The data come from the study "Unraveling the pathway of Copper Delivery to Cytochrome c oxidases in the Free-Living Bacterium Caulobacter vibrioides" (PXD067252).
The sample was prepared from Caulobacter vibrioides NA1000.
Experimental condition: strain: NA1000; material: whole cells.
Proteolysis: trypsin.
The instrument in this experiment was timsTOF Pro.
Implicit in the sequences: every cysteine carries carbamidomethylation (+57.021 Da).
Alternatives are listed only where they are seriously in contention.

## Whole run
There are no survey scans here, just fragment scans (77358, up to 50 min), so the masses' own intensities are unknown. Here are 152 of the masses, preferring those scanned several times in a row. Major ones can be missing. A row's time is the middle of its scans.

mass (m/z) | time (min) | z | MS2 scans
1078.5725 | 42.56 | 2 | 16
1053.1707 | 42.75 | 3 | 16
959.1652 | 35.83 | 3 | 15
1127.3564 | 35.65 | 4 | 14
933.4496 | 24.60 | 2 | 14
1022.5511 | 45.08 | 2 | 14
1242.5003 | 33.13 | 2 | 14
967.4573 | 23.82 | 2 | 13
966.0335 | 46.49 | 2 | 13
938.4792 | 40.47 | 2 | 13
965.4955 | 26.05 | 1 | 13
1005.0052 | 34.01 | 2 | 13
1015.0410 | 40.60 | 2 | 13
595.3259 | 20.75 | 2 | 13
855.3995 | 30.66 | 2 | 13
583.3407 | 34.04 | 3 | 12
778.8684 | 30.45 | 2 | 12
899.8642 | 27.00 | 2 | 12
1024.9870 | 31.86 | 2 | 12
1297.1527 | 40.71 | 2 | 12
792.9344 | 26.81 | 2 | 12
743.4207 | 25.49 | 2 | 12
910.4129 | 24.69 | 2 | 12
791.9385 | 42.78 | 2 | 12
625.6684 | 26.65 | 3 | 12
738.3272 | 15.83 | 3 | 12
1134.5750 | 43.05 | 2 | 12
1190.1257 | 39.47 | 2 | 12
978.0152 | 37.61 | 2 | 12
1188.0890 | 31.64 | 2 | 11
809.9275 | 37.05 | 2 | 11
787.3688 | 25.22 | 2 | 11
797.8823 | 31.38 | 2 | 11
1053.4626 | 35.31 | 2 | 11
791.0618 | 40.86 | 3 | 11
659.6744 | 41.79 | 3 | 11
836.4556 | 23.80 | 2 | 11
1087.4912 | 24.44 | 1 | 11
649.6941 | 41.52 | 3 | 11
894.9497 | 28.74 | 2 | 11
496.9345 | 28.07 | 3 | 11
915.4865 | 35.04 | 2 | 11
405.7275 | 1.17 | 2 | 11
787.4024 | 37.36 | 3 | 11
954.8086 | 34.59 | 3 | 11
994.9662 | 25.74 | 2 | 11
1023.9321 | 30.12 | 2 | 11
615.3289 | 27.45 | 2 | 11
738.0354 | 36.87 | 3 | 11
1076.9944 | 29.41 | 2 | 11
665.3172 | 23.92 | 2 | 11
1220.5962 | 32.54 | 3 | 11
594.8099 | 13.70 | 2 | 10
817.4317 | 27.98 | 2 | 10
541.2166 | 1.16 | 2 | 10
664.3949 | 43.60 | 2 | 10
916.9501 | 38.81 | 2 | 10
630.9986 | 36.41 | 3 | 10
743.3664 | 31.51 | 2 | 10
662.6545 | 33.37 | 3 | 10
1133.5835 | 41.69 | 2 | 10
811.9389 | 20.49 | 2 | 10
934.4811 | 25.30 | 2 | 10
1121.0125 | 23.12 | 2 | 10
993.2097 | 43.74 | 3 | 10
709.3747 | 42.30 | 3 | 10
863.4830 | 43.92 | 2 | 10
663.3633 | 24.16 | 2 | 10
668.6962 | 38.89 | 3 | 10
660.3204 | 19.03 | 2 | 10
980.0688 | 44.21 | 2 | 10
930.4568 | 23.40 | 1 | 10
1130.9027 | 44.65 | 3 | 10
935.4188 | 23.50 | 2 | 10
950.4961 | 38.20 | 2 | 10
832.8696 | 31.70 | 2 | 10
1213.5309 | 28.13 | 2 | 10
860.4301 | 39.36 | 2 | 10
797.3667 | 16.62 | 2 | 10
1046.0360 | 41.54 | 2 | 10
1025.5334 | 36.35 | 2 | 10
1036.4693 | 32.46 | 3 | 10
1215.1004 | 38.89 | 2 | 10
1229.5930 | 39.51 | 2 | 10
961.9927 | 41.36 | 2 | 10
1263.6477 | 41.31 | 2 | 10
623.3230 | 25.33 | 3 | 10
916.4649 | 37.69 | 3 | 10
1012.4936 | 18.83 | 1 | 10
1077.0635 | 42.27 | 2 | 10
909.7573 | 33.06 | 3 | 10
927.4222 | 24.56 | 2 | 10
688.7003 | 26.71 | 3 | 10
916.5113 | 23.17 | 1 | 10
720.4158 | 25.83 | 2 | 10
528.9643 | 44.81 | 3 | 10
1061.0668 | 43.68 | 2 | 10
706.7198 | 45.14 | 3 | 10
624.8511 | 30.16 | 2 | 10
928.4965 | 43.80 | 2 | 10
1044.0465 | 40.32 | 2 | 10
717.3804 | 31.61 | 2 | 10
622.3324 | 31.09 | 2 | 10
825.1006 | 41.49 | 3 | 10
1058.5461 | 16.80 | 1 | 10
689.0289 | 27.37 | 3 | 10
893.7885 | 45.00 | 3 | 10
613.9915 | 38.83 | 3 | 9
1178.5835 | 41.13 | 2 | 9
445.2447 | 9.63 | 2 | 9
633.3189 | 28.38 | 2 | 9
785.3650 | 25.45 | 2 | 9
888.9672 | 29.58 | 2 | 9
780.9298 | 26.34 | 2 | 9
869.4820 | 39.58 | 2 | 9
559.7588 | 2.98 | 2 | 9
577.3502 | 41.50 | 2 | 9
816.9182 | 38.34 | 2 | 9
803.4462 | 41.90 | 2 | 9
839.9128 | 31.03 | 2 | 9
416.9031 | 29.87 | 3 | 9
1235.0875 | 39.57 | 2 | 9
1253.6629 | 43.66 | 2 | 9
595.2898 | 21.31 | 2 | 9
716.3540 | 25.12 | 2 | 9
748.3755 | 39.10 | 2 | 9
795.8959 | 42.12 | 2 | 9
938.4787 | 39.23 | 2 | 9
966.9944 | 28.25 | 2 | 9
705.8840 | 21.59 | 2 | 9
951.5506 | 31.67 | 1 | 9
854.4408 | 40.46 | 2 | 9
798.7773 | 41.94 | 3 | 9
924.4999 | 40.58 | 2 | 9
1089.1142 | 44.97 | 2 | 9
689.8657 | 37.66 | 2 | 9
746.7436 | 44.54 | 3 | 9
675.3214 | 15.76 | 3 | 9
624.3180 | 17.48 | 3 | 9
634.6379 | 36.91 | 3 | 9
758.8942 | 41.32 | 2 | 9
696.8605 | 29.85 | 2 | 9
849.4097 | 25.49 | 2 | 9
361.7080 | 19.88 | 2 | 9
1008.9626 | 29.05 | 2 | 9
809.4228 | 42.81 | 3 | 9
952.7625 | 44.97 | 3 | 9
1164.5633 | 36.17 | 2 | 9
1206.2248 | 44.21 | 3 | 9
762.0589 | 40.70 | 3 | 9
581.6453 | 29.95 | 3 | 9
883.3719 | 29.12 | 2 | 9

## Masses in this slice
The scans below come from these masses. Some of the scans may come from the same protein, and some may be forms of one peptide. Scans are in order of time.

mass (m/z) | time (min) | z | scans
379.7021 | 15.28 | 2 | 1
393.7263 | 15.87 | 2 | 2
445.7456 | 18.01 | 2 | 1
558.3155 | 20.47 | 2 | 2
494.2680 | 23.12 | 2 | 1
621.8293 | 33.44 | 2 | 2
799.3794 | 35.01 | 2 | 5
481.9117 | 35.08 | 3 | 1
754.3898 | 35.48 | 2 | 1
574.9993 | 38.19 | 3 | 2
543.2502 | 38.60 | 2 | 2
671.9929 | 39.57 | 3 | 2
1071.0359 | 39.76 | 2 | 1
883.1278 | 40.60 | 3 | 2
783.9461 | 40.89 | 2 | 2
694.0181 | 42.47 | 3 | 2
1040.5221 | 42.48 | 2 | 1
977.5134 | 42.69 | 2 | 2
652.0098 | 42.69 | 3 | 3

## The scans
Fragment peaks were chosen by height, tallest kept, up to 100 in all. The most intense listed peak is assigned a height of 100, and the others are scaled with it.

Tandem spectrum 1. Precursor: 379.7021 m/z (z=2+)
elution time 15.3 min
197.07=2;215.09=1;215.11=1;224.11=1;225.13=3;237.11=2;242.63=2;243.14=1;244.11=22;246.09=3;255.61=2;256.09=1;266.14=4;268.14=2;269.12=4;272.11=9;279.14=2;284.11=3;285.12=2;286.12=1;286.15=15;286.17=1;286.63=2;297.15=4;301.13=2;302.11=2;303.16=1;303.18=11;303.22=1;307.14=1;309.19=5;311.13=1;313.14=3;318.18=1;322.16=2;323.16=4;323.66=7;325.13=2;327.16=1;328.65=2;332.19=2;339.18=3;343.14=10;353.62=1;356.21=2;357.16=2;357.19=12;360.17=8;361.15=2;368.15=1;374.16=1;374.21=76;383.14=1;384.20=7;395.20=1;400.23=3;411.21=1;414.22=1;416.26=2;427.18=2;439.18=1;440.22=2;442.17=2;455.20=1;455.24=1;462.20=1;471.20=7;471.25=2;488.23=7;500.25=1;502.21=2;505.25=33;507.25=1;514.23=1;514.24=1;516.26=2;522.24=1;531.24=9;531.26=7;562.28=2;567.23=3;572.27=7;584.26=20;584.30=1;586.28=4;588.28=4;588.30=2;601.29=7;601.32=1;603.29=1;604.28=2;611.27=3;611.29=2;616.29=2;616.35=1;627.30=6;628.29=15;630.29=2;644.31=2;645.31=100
Plausible peptides:
* LGT(-18.01)MAQR, 0.90
Ion assignments:
* 197.07 = int(T(-18.01)M-H2O)
* 215.09 = int(T(-18.01)M)
* 272.11 = int(GT(-18.01)M)
* 286.12 = int(T(-18.01)MA)
* 286.15 = y2-NH3+
* 303.18 = y2+
* 323.16 = y6++
* 343.14 = int(GT(-18.01)MA)
* 357.19 = y3-NH3+
* 374.21 = y3+
* 488.23 = y4-NH3+
* 505.25 = y4+
* 584.30 = b6+
* 588.28 = y5+
* 627.30 = y6-H2O+
* 628.29 = y6-NH3+
* 645.31 = y6+

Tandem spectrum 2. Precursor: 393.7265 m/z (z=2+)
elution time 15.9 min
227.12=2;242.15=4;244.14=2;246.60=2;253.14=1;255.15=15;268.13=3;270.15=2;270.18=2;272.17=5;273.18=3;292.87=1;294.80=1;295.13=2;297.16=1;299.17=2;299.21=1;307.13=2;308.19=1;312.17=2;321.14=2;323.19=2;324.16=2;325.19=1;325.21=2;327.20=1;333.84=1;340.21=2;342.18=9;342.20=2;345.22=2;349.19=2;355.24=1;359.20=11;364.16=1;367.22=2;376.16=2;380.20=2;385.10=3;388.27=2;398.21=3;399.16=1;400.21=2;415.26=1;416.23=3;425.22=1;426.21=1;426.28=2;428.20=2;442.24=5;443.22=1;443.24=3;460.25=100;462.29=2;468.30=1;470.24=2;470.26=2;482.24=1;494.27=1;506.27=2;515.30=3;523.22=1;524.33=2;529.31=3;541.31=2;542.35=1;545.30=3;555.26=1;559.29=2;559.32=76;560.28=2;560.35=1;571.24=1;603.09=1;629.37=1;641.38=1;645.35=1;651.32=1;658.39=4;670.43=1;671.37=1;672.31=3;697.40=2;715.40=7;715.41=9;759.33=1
Plausible peptides:
* AGVVTSPR, 0.99
Ion assignments:
* 255.15 = y2-NH3+
* 272.17 = y2+
* 299.21 = a4+
* 327.20 = b4+
* 342.18 = y3-NH3+
* 359.20 = y3+
* 442.24 = y4-H2O+
* 460.25 = y4+
* 541.31 = y5-H2O+
* 559.32 = y5+
* 658.39 = y6+
* 697.40 = y7-H2O+
* 715.41 = y7+

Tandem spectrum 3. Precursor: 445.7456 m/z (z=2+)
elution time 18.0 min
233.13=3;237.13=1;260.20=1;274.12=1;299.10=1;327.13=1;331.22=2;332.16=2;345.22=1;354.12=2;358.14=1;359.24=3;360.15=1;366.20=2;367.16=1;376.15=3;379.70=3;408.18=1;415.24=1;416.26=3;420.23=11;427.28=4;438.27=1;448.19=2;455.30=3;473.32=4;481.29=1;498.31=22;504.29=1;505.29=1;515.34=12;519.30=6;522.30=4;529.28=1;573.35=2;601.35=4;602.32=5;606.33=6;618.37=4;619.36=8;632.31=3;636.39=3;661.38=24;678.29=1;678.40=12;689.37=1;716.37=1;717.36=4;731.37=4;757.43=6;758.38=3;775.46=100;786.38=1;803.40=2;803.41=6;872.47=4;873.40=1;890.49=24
Plausible peptides:
* DPYALRR, 0.98
Ion assignments:
* 331.22 = y2+
* 332.16 = int(PYA)
* 358.14 = b3-H2O+
* 376.15 = b3+
* 427.28 = y3-NH3+
* 498.31 = y4-NH3+
* 504.29 = int(YALR)
* 515.34 = y4+
* 601.35 = int(PYALR)
* 661.38 = y5-NH3+
* 678.40 = y5+
* 716.37 = b6+
* 775.46 = y6+
* 890.49 = p+

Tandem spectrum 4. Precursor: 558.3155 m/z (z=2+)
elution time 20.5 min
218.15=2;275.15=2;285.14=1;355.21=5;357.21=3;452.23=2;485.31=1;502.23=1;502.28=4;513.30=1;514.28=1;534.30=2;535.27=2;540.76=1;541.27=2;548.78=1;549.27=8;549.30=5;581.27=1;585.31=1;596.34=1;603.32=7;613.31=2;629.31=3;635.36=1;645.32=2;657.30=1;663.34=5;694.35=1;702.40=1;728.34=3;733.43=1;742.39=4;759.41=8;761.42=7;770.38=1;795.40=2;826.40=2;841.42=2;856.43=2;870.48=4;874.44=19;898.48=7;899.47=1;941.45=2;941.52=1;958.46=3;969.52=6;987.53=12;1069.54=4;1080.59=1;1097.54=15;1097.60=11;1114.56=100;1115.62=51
Plausible peptides:
* KLDGVTFHAK, 0.99
Ion assignments:
* 218.15 = y2+
* 355.21 = y3+
* 357.21 = b3+
* 485.31 = a5+
* 502.28 = y4+
* 513.30 = b5+
* 549.30 = p-H2O++
* 585.31 = y5-H2O+
* 596.34 = b6-H2O+
* 603.32 = y5+
* 702.40 = y6+
* 733.43 = a7+
* 742.39 = y7-NH3+
* 759.41 = y7+
* 761.42 = b7+
* 856.43 = y8-H2O+
* 870.48 = a8+
* 874.44 = y8+
* 898.48 = b8+
* 941.52 = a9+
* 969.52 = b9+
* 987.53 = y9+
* 1115.62 = p+
Further peaks fit a co-eluting peptide: RYTLEYNR [z=2] - y3+ 452.23, b4+ 534.30, y4+ 581.27, b5+ 663.34, y5+ 694.35, y6+ 795.40, b6+ 826.40, y7+ 958.46

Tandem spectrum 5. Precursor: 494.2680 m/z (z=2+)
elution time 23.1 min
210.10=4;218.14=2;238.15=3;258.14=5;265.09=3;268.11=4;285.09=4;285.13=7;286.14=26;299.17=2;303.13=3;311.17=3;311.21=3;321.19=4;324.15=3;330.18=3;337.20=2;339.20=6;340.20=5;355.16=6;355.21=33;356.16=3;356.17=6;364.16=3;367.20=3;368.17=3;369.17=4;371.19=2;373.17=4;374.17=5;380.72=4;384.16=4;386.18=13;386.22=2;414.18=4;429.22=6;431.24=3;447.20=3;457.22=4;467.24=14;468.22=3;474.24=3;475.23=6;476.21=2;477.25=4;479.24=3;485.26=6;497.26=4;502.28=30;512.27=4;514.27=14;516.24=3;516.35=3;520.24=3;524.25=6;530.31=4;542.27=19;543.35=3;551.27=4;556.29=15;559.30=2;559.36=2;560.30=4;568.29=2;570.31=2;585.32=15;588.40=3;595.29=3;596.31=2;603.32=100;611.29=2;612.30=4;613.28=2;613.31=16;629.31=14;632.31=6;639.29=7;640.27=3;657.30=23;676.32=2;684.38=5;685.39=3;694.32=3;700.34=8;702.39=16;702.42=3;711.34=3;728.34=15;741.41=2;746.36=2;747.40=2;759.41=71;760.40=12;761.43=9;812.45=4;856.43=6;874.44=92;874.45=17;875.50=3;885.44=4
Relative to scan 4, the neutral mass is about 128.10 Da lighter. Recurring here: that scan's y3+, y4+, y5+, y6+, y7+ and y8+.
Plausible peptides:
* LDGVTFHAK, 0.99
Ion assignments:
* 258.14 = a3+
* 285.13 = int(FH)
* 286.14 = b3+
* 337.20 = y3-H2O+
* 355.21 = y3+
* 356.17 = int(FHA)
* 368.17 = int(TFH-H2O)
* 373.17 = int(DGVT)
* 386.18 = int(TFH)
* 429.22 = y8-NH3++
* 485.26 = p-H2O++
* 502.28 = y4+
* 585.32 = y5-H2O+
* 603.32 = y5+
* 684.38 = y6-H2O+
* 702.39 = y6+
* 741.41 = y7-H2O+
* 759.41 = y7+
* 856.43 = y8-H2O+
* 874.44 = y8+

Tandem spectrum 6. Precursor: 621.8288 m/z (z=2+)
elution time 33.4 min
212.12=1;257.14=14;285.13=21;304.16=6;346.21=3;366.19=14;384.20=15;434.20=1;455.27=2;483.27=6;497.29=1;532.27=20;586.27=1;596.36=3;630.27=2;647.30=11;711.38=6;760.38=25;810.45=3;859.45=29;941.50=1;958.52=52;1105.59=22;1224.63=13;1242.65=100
Plausible peptides:
* HFVVLDVEER, 0.99
Ion assignments:
* 257.14 = a2+
* 285.13 = b2+
* 304.16 = y2+
* 346.21 = int(FVV)
* 366.19 = b3-H2O+
* 384.20 = b3+
* 483.27 = b4+
* 532.27 = y4+
* 596.36 = b5+
* 630.27 = y5-NH3+
* 647.30 = y5+
* 711.38 = b6+
* 760.38 = y6+
* 810.45 = b7+
* 859.45 = y7+
* 941.50 = y8-NH3+
* 958.52 = y8+
* 1105.59 = y9+
* 1242.65 = p+

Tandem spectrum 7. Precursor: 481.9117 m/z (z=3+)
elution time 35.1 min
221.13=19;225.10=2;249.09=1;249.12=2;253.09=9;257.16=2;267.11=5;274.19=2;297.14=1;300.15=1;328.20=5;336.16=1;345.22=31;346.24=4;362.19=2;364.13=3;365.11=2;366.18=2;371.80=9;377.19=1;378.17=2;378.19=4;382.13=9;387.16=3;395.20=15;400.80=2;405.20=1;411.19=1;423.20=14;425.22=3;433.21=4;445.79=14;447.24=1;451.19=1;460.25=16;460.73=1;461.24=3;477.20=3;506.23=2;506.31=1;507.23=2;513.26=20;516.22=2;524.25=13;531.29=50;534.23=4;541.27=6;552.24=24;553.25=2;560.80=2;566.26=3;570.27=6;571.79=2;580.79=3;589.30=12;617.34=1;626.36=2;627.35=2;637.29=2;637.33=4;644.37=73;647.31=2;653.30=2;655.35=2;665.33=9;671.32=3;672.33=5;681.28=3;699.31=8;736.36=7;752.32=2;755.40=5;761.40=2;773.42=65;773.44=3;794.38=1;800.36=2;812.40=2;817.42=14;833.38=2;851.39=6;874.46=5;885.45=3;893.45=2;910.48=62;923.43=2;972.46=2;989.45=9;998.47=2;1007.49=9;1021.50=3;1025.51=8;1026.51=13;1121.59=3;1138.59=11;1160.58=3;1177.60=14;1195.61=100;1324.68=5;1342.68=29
Plausible peptides:
* TFGLDHEIADAVR, 0.99
Ion assignments:
* 221.13 = a2+
* 225.10 = int(DH-CO)
* 249.12 = b2+
* 253.09 = int(DH)
* 257.16 = y2-NH3+
* 267.11 = int(HE)
* 274.19 = y2+
* 300.15 = int(IAD)
* 328.20 = y3-NH3+
* 336.16 = b6++
* 345.22 = y3+
* 364.13 = int(DHE-H2O)
* 366.18 = int(LDH)
* 382.13 = int(DHE)
* 423.20 = int(GLDH)
* 433.21 = int(FGLD)
* 460.25 = y4+
* 513.26 = y9++
* 531.29 = y5+
* 560.80 = y10-H2O++
* 589.30 = y11-H2O++
* 626.36 = y6-H2O+
* 627.35 = y6-NH3+
* 644.37 = y6+
* 653.30 = b6-H2O+
* 671.32 = b6+
* 755.40 = y7-H2O+
* 773.42 = y7+
* 800.36 = b7+
* 893.45 = y8-NH3+
* 910.48 = y8+
* 1007.49 = y9-H2O+
* 1025.51 = y9+
* 1138.59 = y10+
* 1177.60 = y11-H2O+
* 1195.61 = y11+
* 1324.68 = y12-H2O+
* 1342.68 = y12+

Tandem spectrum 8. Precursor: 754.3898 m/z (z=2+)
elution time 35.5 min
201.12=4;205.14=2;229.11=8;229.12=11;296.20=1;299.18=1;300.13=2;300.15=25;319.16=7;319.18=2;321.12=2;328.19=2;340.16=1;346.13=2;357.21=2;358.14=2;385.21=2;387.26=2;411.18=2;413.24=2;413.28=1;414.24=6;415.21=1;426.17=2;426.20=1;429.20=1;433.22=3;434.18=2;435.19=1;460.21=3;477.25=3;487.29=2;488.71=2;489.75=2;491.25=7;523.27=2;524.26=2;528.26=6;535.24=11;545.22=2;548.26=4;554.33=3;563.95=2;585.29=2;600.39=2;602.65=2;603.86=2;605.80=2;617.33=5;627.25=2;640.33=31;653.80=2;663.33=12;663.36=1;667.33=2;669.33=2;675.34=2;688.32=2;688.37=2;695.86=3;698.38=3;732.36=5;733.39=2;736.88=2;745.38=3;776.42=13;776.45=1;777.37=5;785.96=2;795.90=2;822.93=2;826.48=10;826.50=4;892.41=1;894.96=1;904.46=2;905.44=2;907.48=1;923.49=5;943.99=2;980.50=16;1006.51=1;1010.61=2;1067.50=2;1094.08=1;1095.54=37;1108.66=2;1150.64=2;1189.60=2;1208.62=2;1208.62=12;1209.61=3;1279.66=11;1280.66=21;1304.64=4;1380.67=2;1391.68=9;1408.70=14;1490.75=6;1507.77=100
Plausible peptides:
* VEALDGFLKTDDGK, 0.99
Ion assignments:
* 201.12 = a2+
* 229.12 = b2+
* 300.15 = b3+
* 319.16 = y3+
* 413.24 = b4+
* 460.21 = int(KTDD)
* 528.26 = b5+
* 535.24 = y5+
* 548.26 = y10++
* 585.29 = b6+
* 640.33 = y12++
* 663.33 = y6+
* 695.86 = y13-H2O++
* 732.36 = b7+
* 745.38 = p-H2O++
* 776.42 = y7+
* 923.49 = y8+
* 980.50 = y9+
* 1095.54 = y10+
* 1189.60 = b11+
* 1208.62 = y11+
* 1279.66 = y12+
* 1304.64 = b12+
* 1391.68 = y13-NH3+
* 1408.70 = y13+
* 1507.77 = p+

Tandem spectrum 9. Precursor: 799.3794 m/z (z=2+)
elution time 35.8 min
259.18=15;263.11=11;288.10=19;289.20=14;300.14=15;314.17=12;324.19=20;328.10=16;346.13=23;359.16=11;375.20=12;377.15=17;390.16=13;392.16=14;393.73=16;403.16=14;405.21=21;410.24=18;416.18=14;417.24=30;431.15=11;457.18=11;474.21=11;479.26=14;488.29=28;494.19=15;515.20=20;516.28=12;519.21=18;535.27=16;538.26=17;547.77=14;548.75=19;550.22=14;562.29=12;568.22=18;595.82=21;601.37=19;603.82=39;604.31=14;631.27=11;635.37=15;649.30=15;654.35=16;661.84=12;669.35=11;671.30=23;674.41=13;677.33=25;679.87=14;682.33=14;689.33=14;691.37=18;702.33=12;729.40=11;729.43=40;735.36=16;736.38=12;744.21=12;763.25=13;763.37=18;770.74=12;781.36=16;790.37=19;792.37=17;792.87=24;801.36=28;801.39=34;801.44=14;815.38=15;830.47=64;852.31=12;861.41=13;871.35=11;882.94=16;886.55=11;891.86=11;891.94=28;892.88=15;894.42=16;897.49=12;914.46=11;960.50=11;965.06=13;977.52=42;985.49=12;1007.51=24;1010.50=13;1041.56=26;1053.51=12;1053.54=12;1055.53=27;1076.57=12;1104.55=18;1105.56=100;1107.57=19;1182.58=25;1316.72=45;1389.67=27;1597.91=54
Plausible peptides:
* EDFTGAM(+15.99)TQLAELR, 0.99
Ion assignments:
* 392.16 = b3+
* 417.24 = y3+
* 488.29 = y4+
* 516.28 = y9-NH3++
* 550.22 = b5+
* 601.37 = y5+
* 603.82 = y11++
* 729.43 = y6+
* 790.37 = p-H2O++
* 830.47 = y7+
* 960.50 = y8-NH3+
* 977.52 = y8+
* 1105.56 = y10+

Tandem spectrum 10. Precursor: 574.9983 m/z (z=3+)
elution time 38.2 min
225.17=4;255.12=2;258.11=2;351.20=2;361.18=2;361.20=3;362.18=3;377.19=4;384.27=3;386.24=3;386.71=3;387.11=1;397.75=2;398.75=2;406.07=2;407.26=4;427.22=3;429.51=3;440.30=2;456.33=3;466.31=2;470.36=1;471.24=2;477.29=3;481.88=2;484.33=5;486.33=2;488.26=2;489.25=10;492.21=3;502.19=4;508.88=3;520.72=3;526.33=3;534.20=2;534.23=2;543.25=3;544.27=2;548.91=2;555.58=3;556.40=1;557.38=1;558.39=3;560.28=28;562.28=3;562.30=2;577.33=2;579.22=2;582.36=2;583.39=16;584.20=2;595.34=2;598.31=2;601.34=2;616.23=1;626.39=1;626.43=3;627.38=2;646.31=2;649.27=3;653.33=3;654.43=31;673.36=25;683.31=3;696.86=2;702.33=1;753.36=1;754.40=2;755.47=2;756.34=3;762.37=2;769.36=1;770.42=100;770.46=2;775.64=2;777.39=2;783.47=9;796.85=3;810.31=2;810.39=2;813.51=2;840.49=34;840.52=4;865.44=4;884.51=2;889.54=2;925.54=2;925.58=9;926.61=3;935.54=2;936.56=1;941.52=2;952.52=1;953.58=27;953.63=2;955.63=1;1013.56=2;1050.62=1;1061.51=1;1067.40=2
Plausible peptides:
* RLTLVAEGLPLAQADR, 0.99
Ion assignments:
* 258.11 = int(AEG)
* 361.18 = y3+
* 377.19 = y7-NH3++
* 456.33 = a4+
* 466.31 = b4-H2O+
* 471.24 = y4-H2O+
* 477.29 = b9++
* 484.33 = b4+
* 489.25 = y4+
* 543.25 = y5-NH3+
* 560.28 = y5+
* 562.28 = y11-NH3++
* 582.36 = b11++
* 583.39 = b5+
* 654.43 = b6+
* 673.36 = y6+
* 770.42 = y7+
* 783.47 = b7+
* 840.49 = b8+
* 925.58 = a9+
* 936.56 = b9-NH3+
* 953.58 = b9+
* 1050.62 = b10+

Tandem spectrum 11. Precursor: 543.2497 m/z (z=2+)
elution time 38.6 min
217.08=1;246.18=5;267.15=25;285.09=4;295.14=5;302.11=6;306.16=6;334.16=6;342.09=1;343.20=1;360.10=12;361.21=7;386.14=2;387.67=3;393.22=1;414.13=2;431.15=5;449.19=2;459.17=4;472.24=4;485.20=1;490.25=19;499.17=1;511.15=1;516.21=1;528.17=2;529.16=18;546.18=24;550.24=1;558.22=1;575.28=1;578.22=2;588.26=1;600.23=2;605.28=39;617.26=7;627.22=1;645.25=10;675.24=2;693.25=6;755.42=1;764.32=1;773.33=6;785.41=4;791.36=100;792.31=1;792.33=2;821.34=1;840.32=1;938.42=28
Plausible peptides:
* FFWDEDVK, 0.99
Ion assignments:
* 246.18 = y2+
* 267.15 = a2+
* 295.14 = b2+
* 302.11 = int(WD)
* 306.16 = int(FW-CO)
* 334.16 = int(FW)
* 342.09 = int(DED-H2O)
* 343.20 = y3-H2O+
* 360.10 = int(DED)
* 361.21 = y3+
* 387.67 = y6-NH3++
* 431.15 = int(WDE)
* 459.17 = int(DEDV)
* 472.24 = y4-H2O+
* 490.25 = y4+
* 546.18 = int(WDED)
* 578.22 = int(FWDE)
* 605.28 = y5+
* 791.36 = y6+
* 840.32 = b6+
* 938.42 = y7+

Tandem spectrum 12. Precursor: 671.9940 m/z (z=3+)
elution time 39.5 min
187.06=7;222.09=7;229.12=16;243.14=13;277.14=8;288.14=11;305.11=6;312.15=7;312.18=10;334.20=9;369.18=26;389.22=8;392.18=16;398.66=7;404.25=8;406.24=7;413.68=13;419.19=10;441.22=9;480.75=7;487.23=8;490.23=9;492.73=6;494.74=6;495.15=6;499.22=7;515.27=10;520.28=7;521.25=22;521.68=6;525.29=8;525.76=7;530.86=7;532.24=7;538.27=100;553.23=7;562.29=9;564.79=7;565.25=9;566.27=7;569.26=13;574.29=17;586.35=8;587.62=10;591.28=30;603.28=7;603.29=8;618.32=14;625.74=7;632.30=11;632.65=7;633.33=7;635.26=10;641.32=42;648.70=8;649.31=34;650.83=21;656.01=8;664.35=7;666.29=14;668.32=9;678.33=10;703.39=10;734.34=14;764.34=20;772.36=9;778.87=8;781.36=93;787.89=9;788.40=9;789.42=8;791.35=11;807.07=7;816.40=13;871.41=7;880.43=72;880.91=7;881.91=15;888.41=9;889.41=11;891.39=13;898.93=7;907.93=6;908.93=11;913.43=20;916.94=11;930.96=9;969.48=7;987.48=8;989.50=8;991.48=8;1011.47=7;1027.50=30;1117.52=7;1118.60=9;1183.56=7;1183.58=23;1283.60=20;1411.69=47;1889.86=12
Plausible peptides:
* GPVDAYLDGVFVNEPEHR, 0.99
Ion assignments:
* 312.18 = y2+
* 369.18 = b4+
* 392.18 = int(YLD)
* 441.22 = y3+
* 490.23 = int(FVNE)
* 521.25 = y4-NH3+
* 538.27 = y4+
* 587.62 = y15+++
* 603.28 = b6+
* 649.31 = y5-H2O+
* 764.34 = y6-NH3+
* 778.87 = y13-H2O++
* 781.36 = y6+
* 787.89 = y13++
* 880.43 = y7+
* 880.91 = y15++
* 888.41 = b9+
* 969.48 = b10-H2O+
* 987.48 = b10+
* 1027.50 = y8+
* 1183.58 = y10+
* 1411.69 = y12+

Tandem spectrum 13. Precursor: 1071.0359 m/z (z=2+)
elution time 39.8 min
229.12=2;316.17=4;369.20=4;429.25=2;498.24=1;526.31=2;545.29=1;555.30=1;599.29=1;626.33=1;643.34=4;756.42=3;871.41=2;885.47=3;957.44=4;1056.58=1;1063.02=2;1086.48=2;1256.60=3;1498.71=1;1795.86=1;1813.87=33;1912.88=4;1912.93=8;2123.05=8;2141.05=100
Plausible peptides:
* EVVPFAIEGIESGDVTEGHR, 0.99
Ion assignments:
* 229.12 = b2+
* 316.17 = int(PFA)
* 369.20 = y3+
* 429.25 = int(PFAI)
* 498.24 = y4+
* 599.29 = y5+
* 643.34 = b6+
* 756.42 = b7+
* 885.47 = b8+
* 957.44 = y9+
* 1086.48 = y10+
* 1256.60 = y12+
* 1498.71 = y14+
* 1795.86 = y17-H2O+
* 1813.87 = y17+
* 1912.93 = y18+
* 2141.05 = p+

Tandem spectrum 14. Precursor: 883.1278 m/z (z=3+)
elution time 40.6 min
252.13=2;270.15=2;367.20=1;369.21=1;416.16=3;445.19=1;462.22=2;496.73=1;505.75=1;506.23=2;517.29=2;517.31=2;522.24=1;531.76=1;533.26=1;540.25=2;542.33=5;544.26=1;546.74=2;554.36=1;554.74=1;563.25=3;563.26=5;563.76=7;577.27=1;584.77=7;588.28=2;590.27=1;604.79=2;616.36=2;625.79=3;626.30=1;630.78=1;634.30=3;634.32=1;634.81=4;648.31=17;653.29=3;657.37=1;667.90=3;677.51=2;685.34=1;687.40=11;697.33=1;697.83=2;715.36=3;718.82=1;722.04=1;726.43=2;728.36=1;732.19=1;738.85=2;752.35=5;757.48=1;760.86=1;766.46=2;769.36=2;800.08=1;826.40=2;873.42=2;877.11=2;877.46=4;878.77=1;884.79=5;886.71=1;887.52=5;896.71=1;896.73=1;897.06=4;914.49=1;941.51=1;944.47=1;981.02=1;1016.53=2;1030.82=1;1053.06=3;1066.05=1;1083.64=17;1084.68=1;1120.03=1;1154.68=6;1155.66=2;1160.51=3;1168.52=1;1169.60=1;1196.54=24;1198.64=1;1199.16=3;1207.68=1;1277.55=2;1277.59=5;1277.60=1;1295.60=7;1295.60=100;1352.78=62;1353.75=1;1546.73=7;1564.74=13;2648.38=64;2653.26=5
Plausible peptides:
* DHYKPQGPSDAVPTAPVSIAVALADK, 0.99
Ion assignments:
* 252.13 = int(PTA-H2O)
* 270.15 = int(PTA)
* 367.20 = int(PTAP)
* 369.21 = int(AVPT)
* 416.16 = b3+
* 462.22 = b8++
* 496.73 = b9-H2O++
* 505.75 = b9++
* 517.31 = y5+
* 542.33 = y11++
* 544.26 = b4+
* 554.74 = b10-NH3++
* 563.25 = b10++
* 616.36 = y6+
* 648.31 = b12++
* 667.90 = y14-H2O++
* 687.40 = y7+
* 726.43 = y15++
* 738.85 = b14-NH3++
* 769.36 = b6+
* 826.40 = b7+
* 877.46 = p-NH3+++
* 887.52 = y9+
* 1016.53 = b20++
* 1066.05 = b21++
* 1083.64 = y11+
* 1154.68 = y12+
* 1196.54 = b11+
* 1277.59 = b12-H2O+
* 1295.60 = b12+
* 1352.78 = y14+
* 1546.73 = b15-H2O+
* 1564.74 = b15+

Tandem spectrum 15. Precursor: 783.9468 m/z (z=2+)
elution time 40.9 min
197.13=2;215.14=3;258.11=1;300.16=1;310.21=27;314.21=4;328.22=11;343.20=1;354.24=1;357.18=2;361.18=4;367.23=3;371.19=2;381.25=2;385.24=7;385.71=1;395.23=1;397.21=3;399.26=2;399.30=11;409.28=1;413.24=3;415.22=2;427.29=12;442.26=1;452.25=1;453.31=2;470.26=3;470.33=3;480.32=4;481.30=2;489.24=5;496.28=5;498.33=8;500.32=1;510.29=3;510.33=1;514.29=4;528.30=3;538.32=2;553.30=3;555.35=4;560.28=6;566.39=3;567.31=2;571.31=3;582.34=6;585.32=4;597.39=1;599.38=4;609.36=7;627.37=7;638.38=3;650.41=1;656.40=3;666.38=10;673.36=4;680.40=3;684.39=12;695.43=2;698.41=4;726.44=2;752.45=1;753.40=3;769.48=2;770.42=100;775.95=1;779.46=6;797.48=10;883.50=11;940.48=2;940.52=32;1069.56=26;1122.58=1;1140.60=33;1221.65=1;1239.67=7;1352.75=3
Relative to scan 10, this peptide measures about 156.09 Da lighter. Shared peaks include scan 10's y3+, y4+, y5+, y6+ and y7+. Shifted by that mass: that scan's b4+ to 328.22 (b3+ here), b5+ to 427.29 (b4+ here), b6+ to 498.33 (b5+ here), b7+ to 627.37 (b6+ here), b8+ to 684.39 (b7+ here).
Plausible peptides:
* LTLVAEGLPLAQADR, 0.99
Ion assignments:
* 197.13 = b2-H2O+
* 215.14 = b2+
* 258.11 = int(AEG)
* 300.16 = int(VAE)
* 310.21 = b3-H2O+
* 314.21 = int(TLV)
* 328.22 = b3+
* 357.18 = int(VAEG)
* 361.18 = y3+
* 371.19 = int(AEGL)
* 381.25 = int(GLPL)
* 385.24 = int(TLVA)
* 385.71 = y7++
* 397.21 = int(EGLP)
* 399.30 = a4+
* 409.28 = b4-H2O+
* 413.24 = int(LVAE)
* 427.29 = b4+
* 470.33 = a5+
* 480.32 = b5-H2O+
* 489.24 = y4+
* 498.33 = b5+
* 560.28 = y5+
* 599.38 = a6+
* 609.36 = b6-H2O+
* 627.37 = b6+
* 656.40 = a7+
* 666.38 = b7-H2O+
* 673.36 = y6+
* 684.39 = b7+
* 753.40 = y7-NH3+
* 769.48 = a8+
* 770.42 = y7+
* 779.46 = b8-H2O+
* 797.48 = b8+
* 883.50 = y8+
* 940.52 = y9+
* 1069.56 = y10+
* 1122.58 = y11-H2O+
* 1140.60 = y11+
* 1221.65 = y12-H2O+
* 1239.67 = y12+
* 1352.75 = y13+

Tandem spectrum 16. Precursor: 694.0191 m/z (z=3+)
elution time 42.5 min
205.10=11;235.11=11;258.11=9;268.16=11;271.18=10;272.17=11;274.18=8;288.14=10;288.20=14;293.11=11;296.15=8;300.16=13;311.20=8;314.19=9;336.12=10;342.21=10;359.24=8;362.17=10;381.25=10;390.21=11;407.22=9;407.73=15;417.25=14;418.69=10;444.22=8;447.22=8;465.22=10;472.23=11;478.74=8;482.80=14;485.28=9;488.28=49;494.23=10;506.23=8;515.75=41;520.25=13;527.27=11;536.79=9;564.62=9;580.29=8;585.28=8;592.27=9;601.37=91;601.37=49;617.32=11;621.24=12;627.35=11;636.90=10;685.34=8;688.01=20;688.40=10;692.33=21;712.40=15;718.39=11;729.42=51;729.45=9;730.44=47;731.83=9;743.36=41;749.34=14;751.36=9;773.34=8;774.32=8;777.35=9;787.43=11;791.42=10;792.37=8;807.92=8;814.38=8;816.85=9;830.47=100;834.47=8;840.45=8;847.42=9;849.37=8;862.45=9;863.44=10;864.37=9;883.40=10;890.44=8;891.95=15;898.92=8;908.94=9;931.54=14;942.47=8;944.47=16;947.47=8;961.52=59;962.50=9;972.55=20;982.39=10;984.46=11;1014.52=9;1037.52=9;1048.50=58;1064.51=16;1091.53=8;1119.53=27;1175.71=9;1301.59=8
Relative to scan 9, the neutral mass is about 482.29 Da heavier. The peaks in common include that scan's y3+, y4+, y5+, y6+ and y7+.
Plausible peptides:
* DALAKEDFTGAMTQLAELR, 0.99
Ion assignments:
* 271.18 = y2-NH3+
* 288.20 = y2+
* 300.16 = b3+
* 407.22 = y7-NH3++
* 417.25 = y3+
* 488.28 = y4+
* 515.75 = b10-H2O++
* 601.37 = y5+
* 688.01 = p-H2O+++
* 712.40 = y6-NH3+
* 729.42 = y6+
* 731.83 = b14-NH3++
* 743.36 = b7+
* 830.47 = y7+
* 944.47 = b18-H2O++
* 961.52 = y8+
* 1014.52 = y9-H2O+
* 1048.50 = b10+
* 1091.53 = a11+
* 1119.53 = b11+

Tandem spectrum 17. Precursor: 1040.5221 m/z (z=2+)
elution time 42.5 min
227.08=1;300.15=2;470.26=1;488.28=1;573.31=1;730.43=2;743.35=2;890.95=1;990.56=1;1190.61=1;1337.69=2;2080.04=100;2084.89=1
Same neutral mass as scan 16, at another charge and at about the same time. The peaks in common include scan 16's b3+, b7+ and y4+.
Plausible peptides:
* DALAKEDFTGAMTQLAELR, 0.60
* other, 0.40
Ion assignments:
* 300.15 = b3+
* 470.26 = y4-H2O+
* 488.28 = y4+
* 743.35 = b7+
* 890.95 = y16++
* 1190.61 = y11+
* 1337.69 = y12+
* 2080.04 = p+

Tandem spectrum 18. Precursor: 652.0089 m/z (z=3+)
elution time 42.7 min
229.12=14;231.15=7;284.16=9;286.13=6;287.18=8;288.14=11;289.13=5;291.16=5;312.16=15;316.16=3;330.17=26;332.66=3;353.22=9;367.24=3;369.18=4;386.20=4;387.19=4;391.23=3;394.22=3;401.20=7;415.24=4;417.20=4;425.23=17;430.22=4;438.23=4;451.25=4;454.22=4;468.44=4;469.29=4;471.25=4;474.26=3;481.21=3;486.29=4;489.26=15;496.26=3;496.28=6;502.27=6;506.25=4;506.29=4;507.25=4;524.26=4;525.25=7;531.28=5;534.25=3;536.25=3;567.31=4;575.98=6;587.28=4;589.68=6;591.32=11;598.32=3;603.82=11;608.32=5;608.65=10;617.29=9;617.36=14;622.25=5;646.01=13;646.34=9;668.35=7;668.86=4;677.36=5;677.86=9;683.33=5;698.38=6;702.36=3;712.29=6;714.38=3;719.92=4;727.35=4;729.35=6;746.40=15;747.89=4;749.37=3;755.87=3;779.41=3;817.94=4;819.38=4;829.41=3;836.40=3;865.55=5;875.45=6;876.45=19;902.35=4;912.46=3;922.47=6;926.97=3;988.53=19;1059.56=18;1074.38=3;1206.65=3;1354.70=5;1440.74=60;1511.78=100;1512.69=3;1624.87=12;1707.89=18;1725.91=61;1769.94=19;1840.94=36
Plausible peptides:
* LDTLASFFAIEEKPTGSK, 0.99
Ion assignments:
* 229.12 = b2+
* 312.16 = b3-H2O+
* 330.17 = b3+
* 387.19 = int(EEK)
* 401.20 = int(DTLA)
* 425.23 = b4-H2O+
* 438.23 = y8++
* 471.25 = y5-H2O+
* 489.26 = y5+
* 496.28 = b5-H2O+
* 575.98 = y16+++
* 603.82 = y11++
* 617.36 = y6+
* 646.01 = p-H2O+++
* 646.34 = p-NH3+++
* 668.35 = y12-H2O++
* 677.36 = y12++
* 746.40 = y7+
* 747.89 = y14-NH3++
* 875.45 = y8+
* 912.46 = y17-NH3++
* 988.53 = y9+
* 1059.56 = y10+
* 1206.65 = y11+
* 1440.74 = y13+
* 1511.78 = y14+
* 1624.87 = y15+
* 1707.89 = y16-H2O+
* 1725.91 = y16+
* 1840.94 = y17+

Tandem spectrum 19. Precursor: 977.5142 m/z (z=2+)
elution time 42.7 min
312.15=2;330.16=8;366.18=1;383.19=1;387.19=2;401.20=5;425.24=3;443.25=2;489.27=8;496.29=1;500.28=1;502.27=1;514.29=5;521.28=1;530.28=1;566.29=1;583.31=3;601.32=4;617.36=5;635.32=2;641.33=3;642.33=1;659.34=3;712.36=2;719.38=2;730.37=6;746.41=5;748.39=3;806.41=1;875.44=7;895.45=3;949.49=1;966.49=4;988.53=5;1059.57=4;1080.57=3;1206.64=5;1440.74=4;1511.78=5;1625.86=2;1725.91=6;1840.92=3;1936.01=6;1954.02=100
Same neutral mass as scan 18, at another charge and at about the same time. Shared peaks include that scan's y8+, y9+, y10+, y11+, y13+, y14+, y16+ and y17+.
Plausible peptides:
* LDTLASFFAIEEKPTGSK, 0.99
Ion assignments:
* 312.15 = b3-H2O+
* 330.16 = b3+
* 366.18 = int(FFA)
* 387.19 = int(EEK)
* 401.20 = int(DTLA)
* 425.24 = b4-H2O+
* 443.25 = b4+
* 489.27 = y5+
* 496.29 = b5-H2O+
* 514.29 = b5+
* 521.28 = y10-H2O++
* 530.28 = y10++
* 583.31 = b6-H2O+
* 601.32 = b6+
* 617.36 = y6+
* 712.36 = y13-NH3++
* 730.37 = b7-H2O+
* 746.41 = y7+
* 748.39 = b7+
* 875.44 = y8+
* 895.45 = b8+
* 966.49 = b9+
* 988.53 = y9+
* 1059.57 = y10+
* 1206.64 = y11+
* 1440.74 = y13+
* 1511.78 = y14+
* 1725.91 = y16+
* 1840.92 = y17+
* 1954.02 = p+

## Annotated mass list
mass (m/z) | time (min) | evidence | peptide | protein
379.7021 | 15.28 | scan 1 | LGT(-18.01)MAQR | glyS
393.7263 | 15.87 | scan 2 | AGVVTSPR | glyS
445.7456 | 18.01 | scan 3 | DPYALRR | glyS
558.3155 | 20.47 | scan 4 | KLDGVTFHAK | glyS
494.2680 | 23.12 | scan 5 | LDGVTFHAK | glyS
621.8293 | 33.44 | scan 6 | HFVVLDVEER | glyS
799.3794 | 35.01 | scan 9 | EDFTGAM(+15.99)TQLAELR | glyS
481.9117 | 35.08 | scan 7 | TFGLDHEIADAVR | glyS
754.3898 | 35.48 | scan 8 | VEALDGFLKTDDGK | glyS
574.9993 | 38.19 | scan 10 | RLTLVAEGLPLAQADR | glyS
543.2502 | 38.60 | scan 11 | FFWDEDVK | glyS
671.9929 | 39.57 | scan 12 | GPVDAYLDGVFVNEPEHR | glyS
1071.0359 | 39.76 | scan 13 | EVVPFAIEGIESGDVTEGHR | glyS
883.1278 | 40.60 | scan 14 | DHYKPQGPSDAVPTAPVSIAVALADK | glyS
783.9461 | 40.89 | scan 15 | LTLVAEGLPLAQADR | glyS
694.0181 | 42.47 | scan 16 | DALAKEDFTGAMTQLAELR | glyS
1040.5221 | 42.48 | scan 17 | DALAKEDFTGAMTQLAELR (uncertain) | glyS, if the peptide is right
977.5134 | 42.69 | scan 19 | LDTLASFFAIEEKPTGSK | glyS
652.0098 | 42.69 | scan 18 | LDTLASFFAIEEKPTGSK | glyS

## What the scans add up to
- Scans 1, 2, 3, 4, 5, 6, 7, 8, 9, 10, 11, 12, 13, 14, 15, 16, 18 and 19: 17 peptides of Glycine--tRNA ligase beta subunit (glyS, A0A0H3C804). These scans cover residues 51-66, 158-177, 200-209, 321-328, 337-353, 408-471, 506-513, 565-578 and 631-667 of its 692 residues. Scan 17 may belong here too.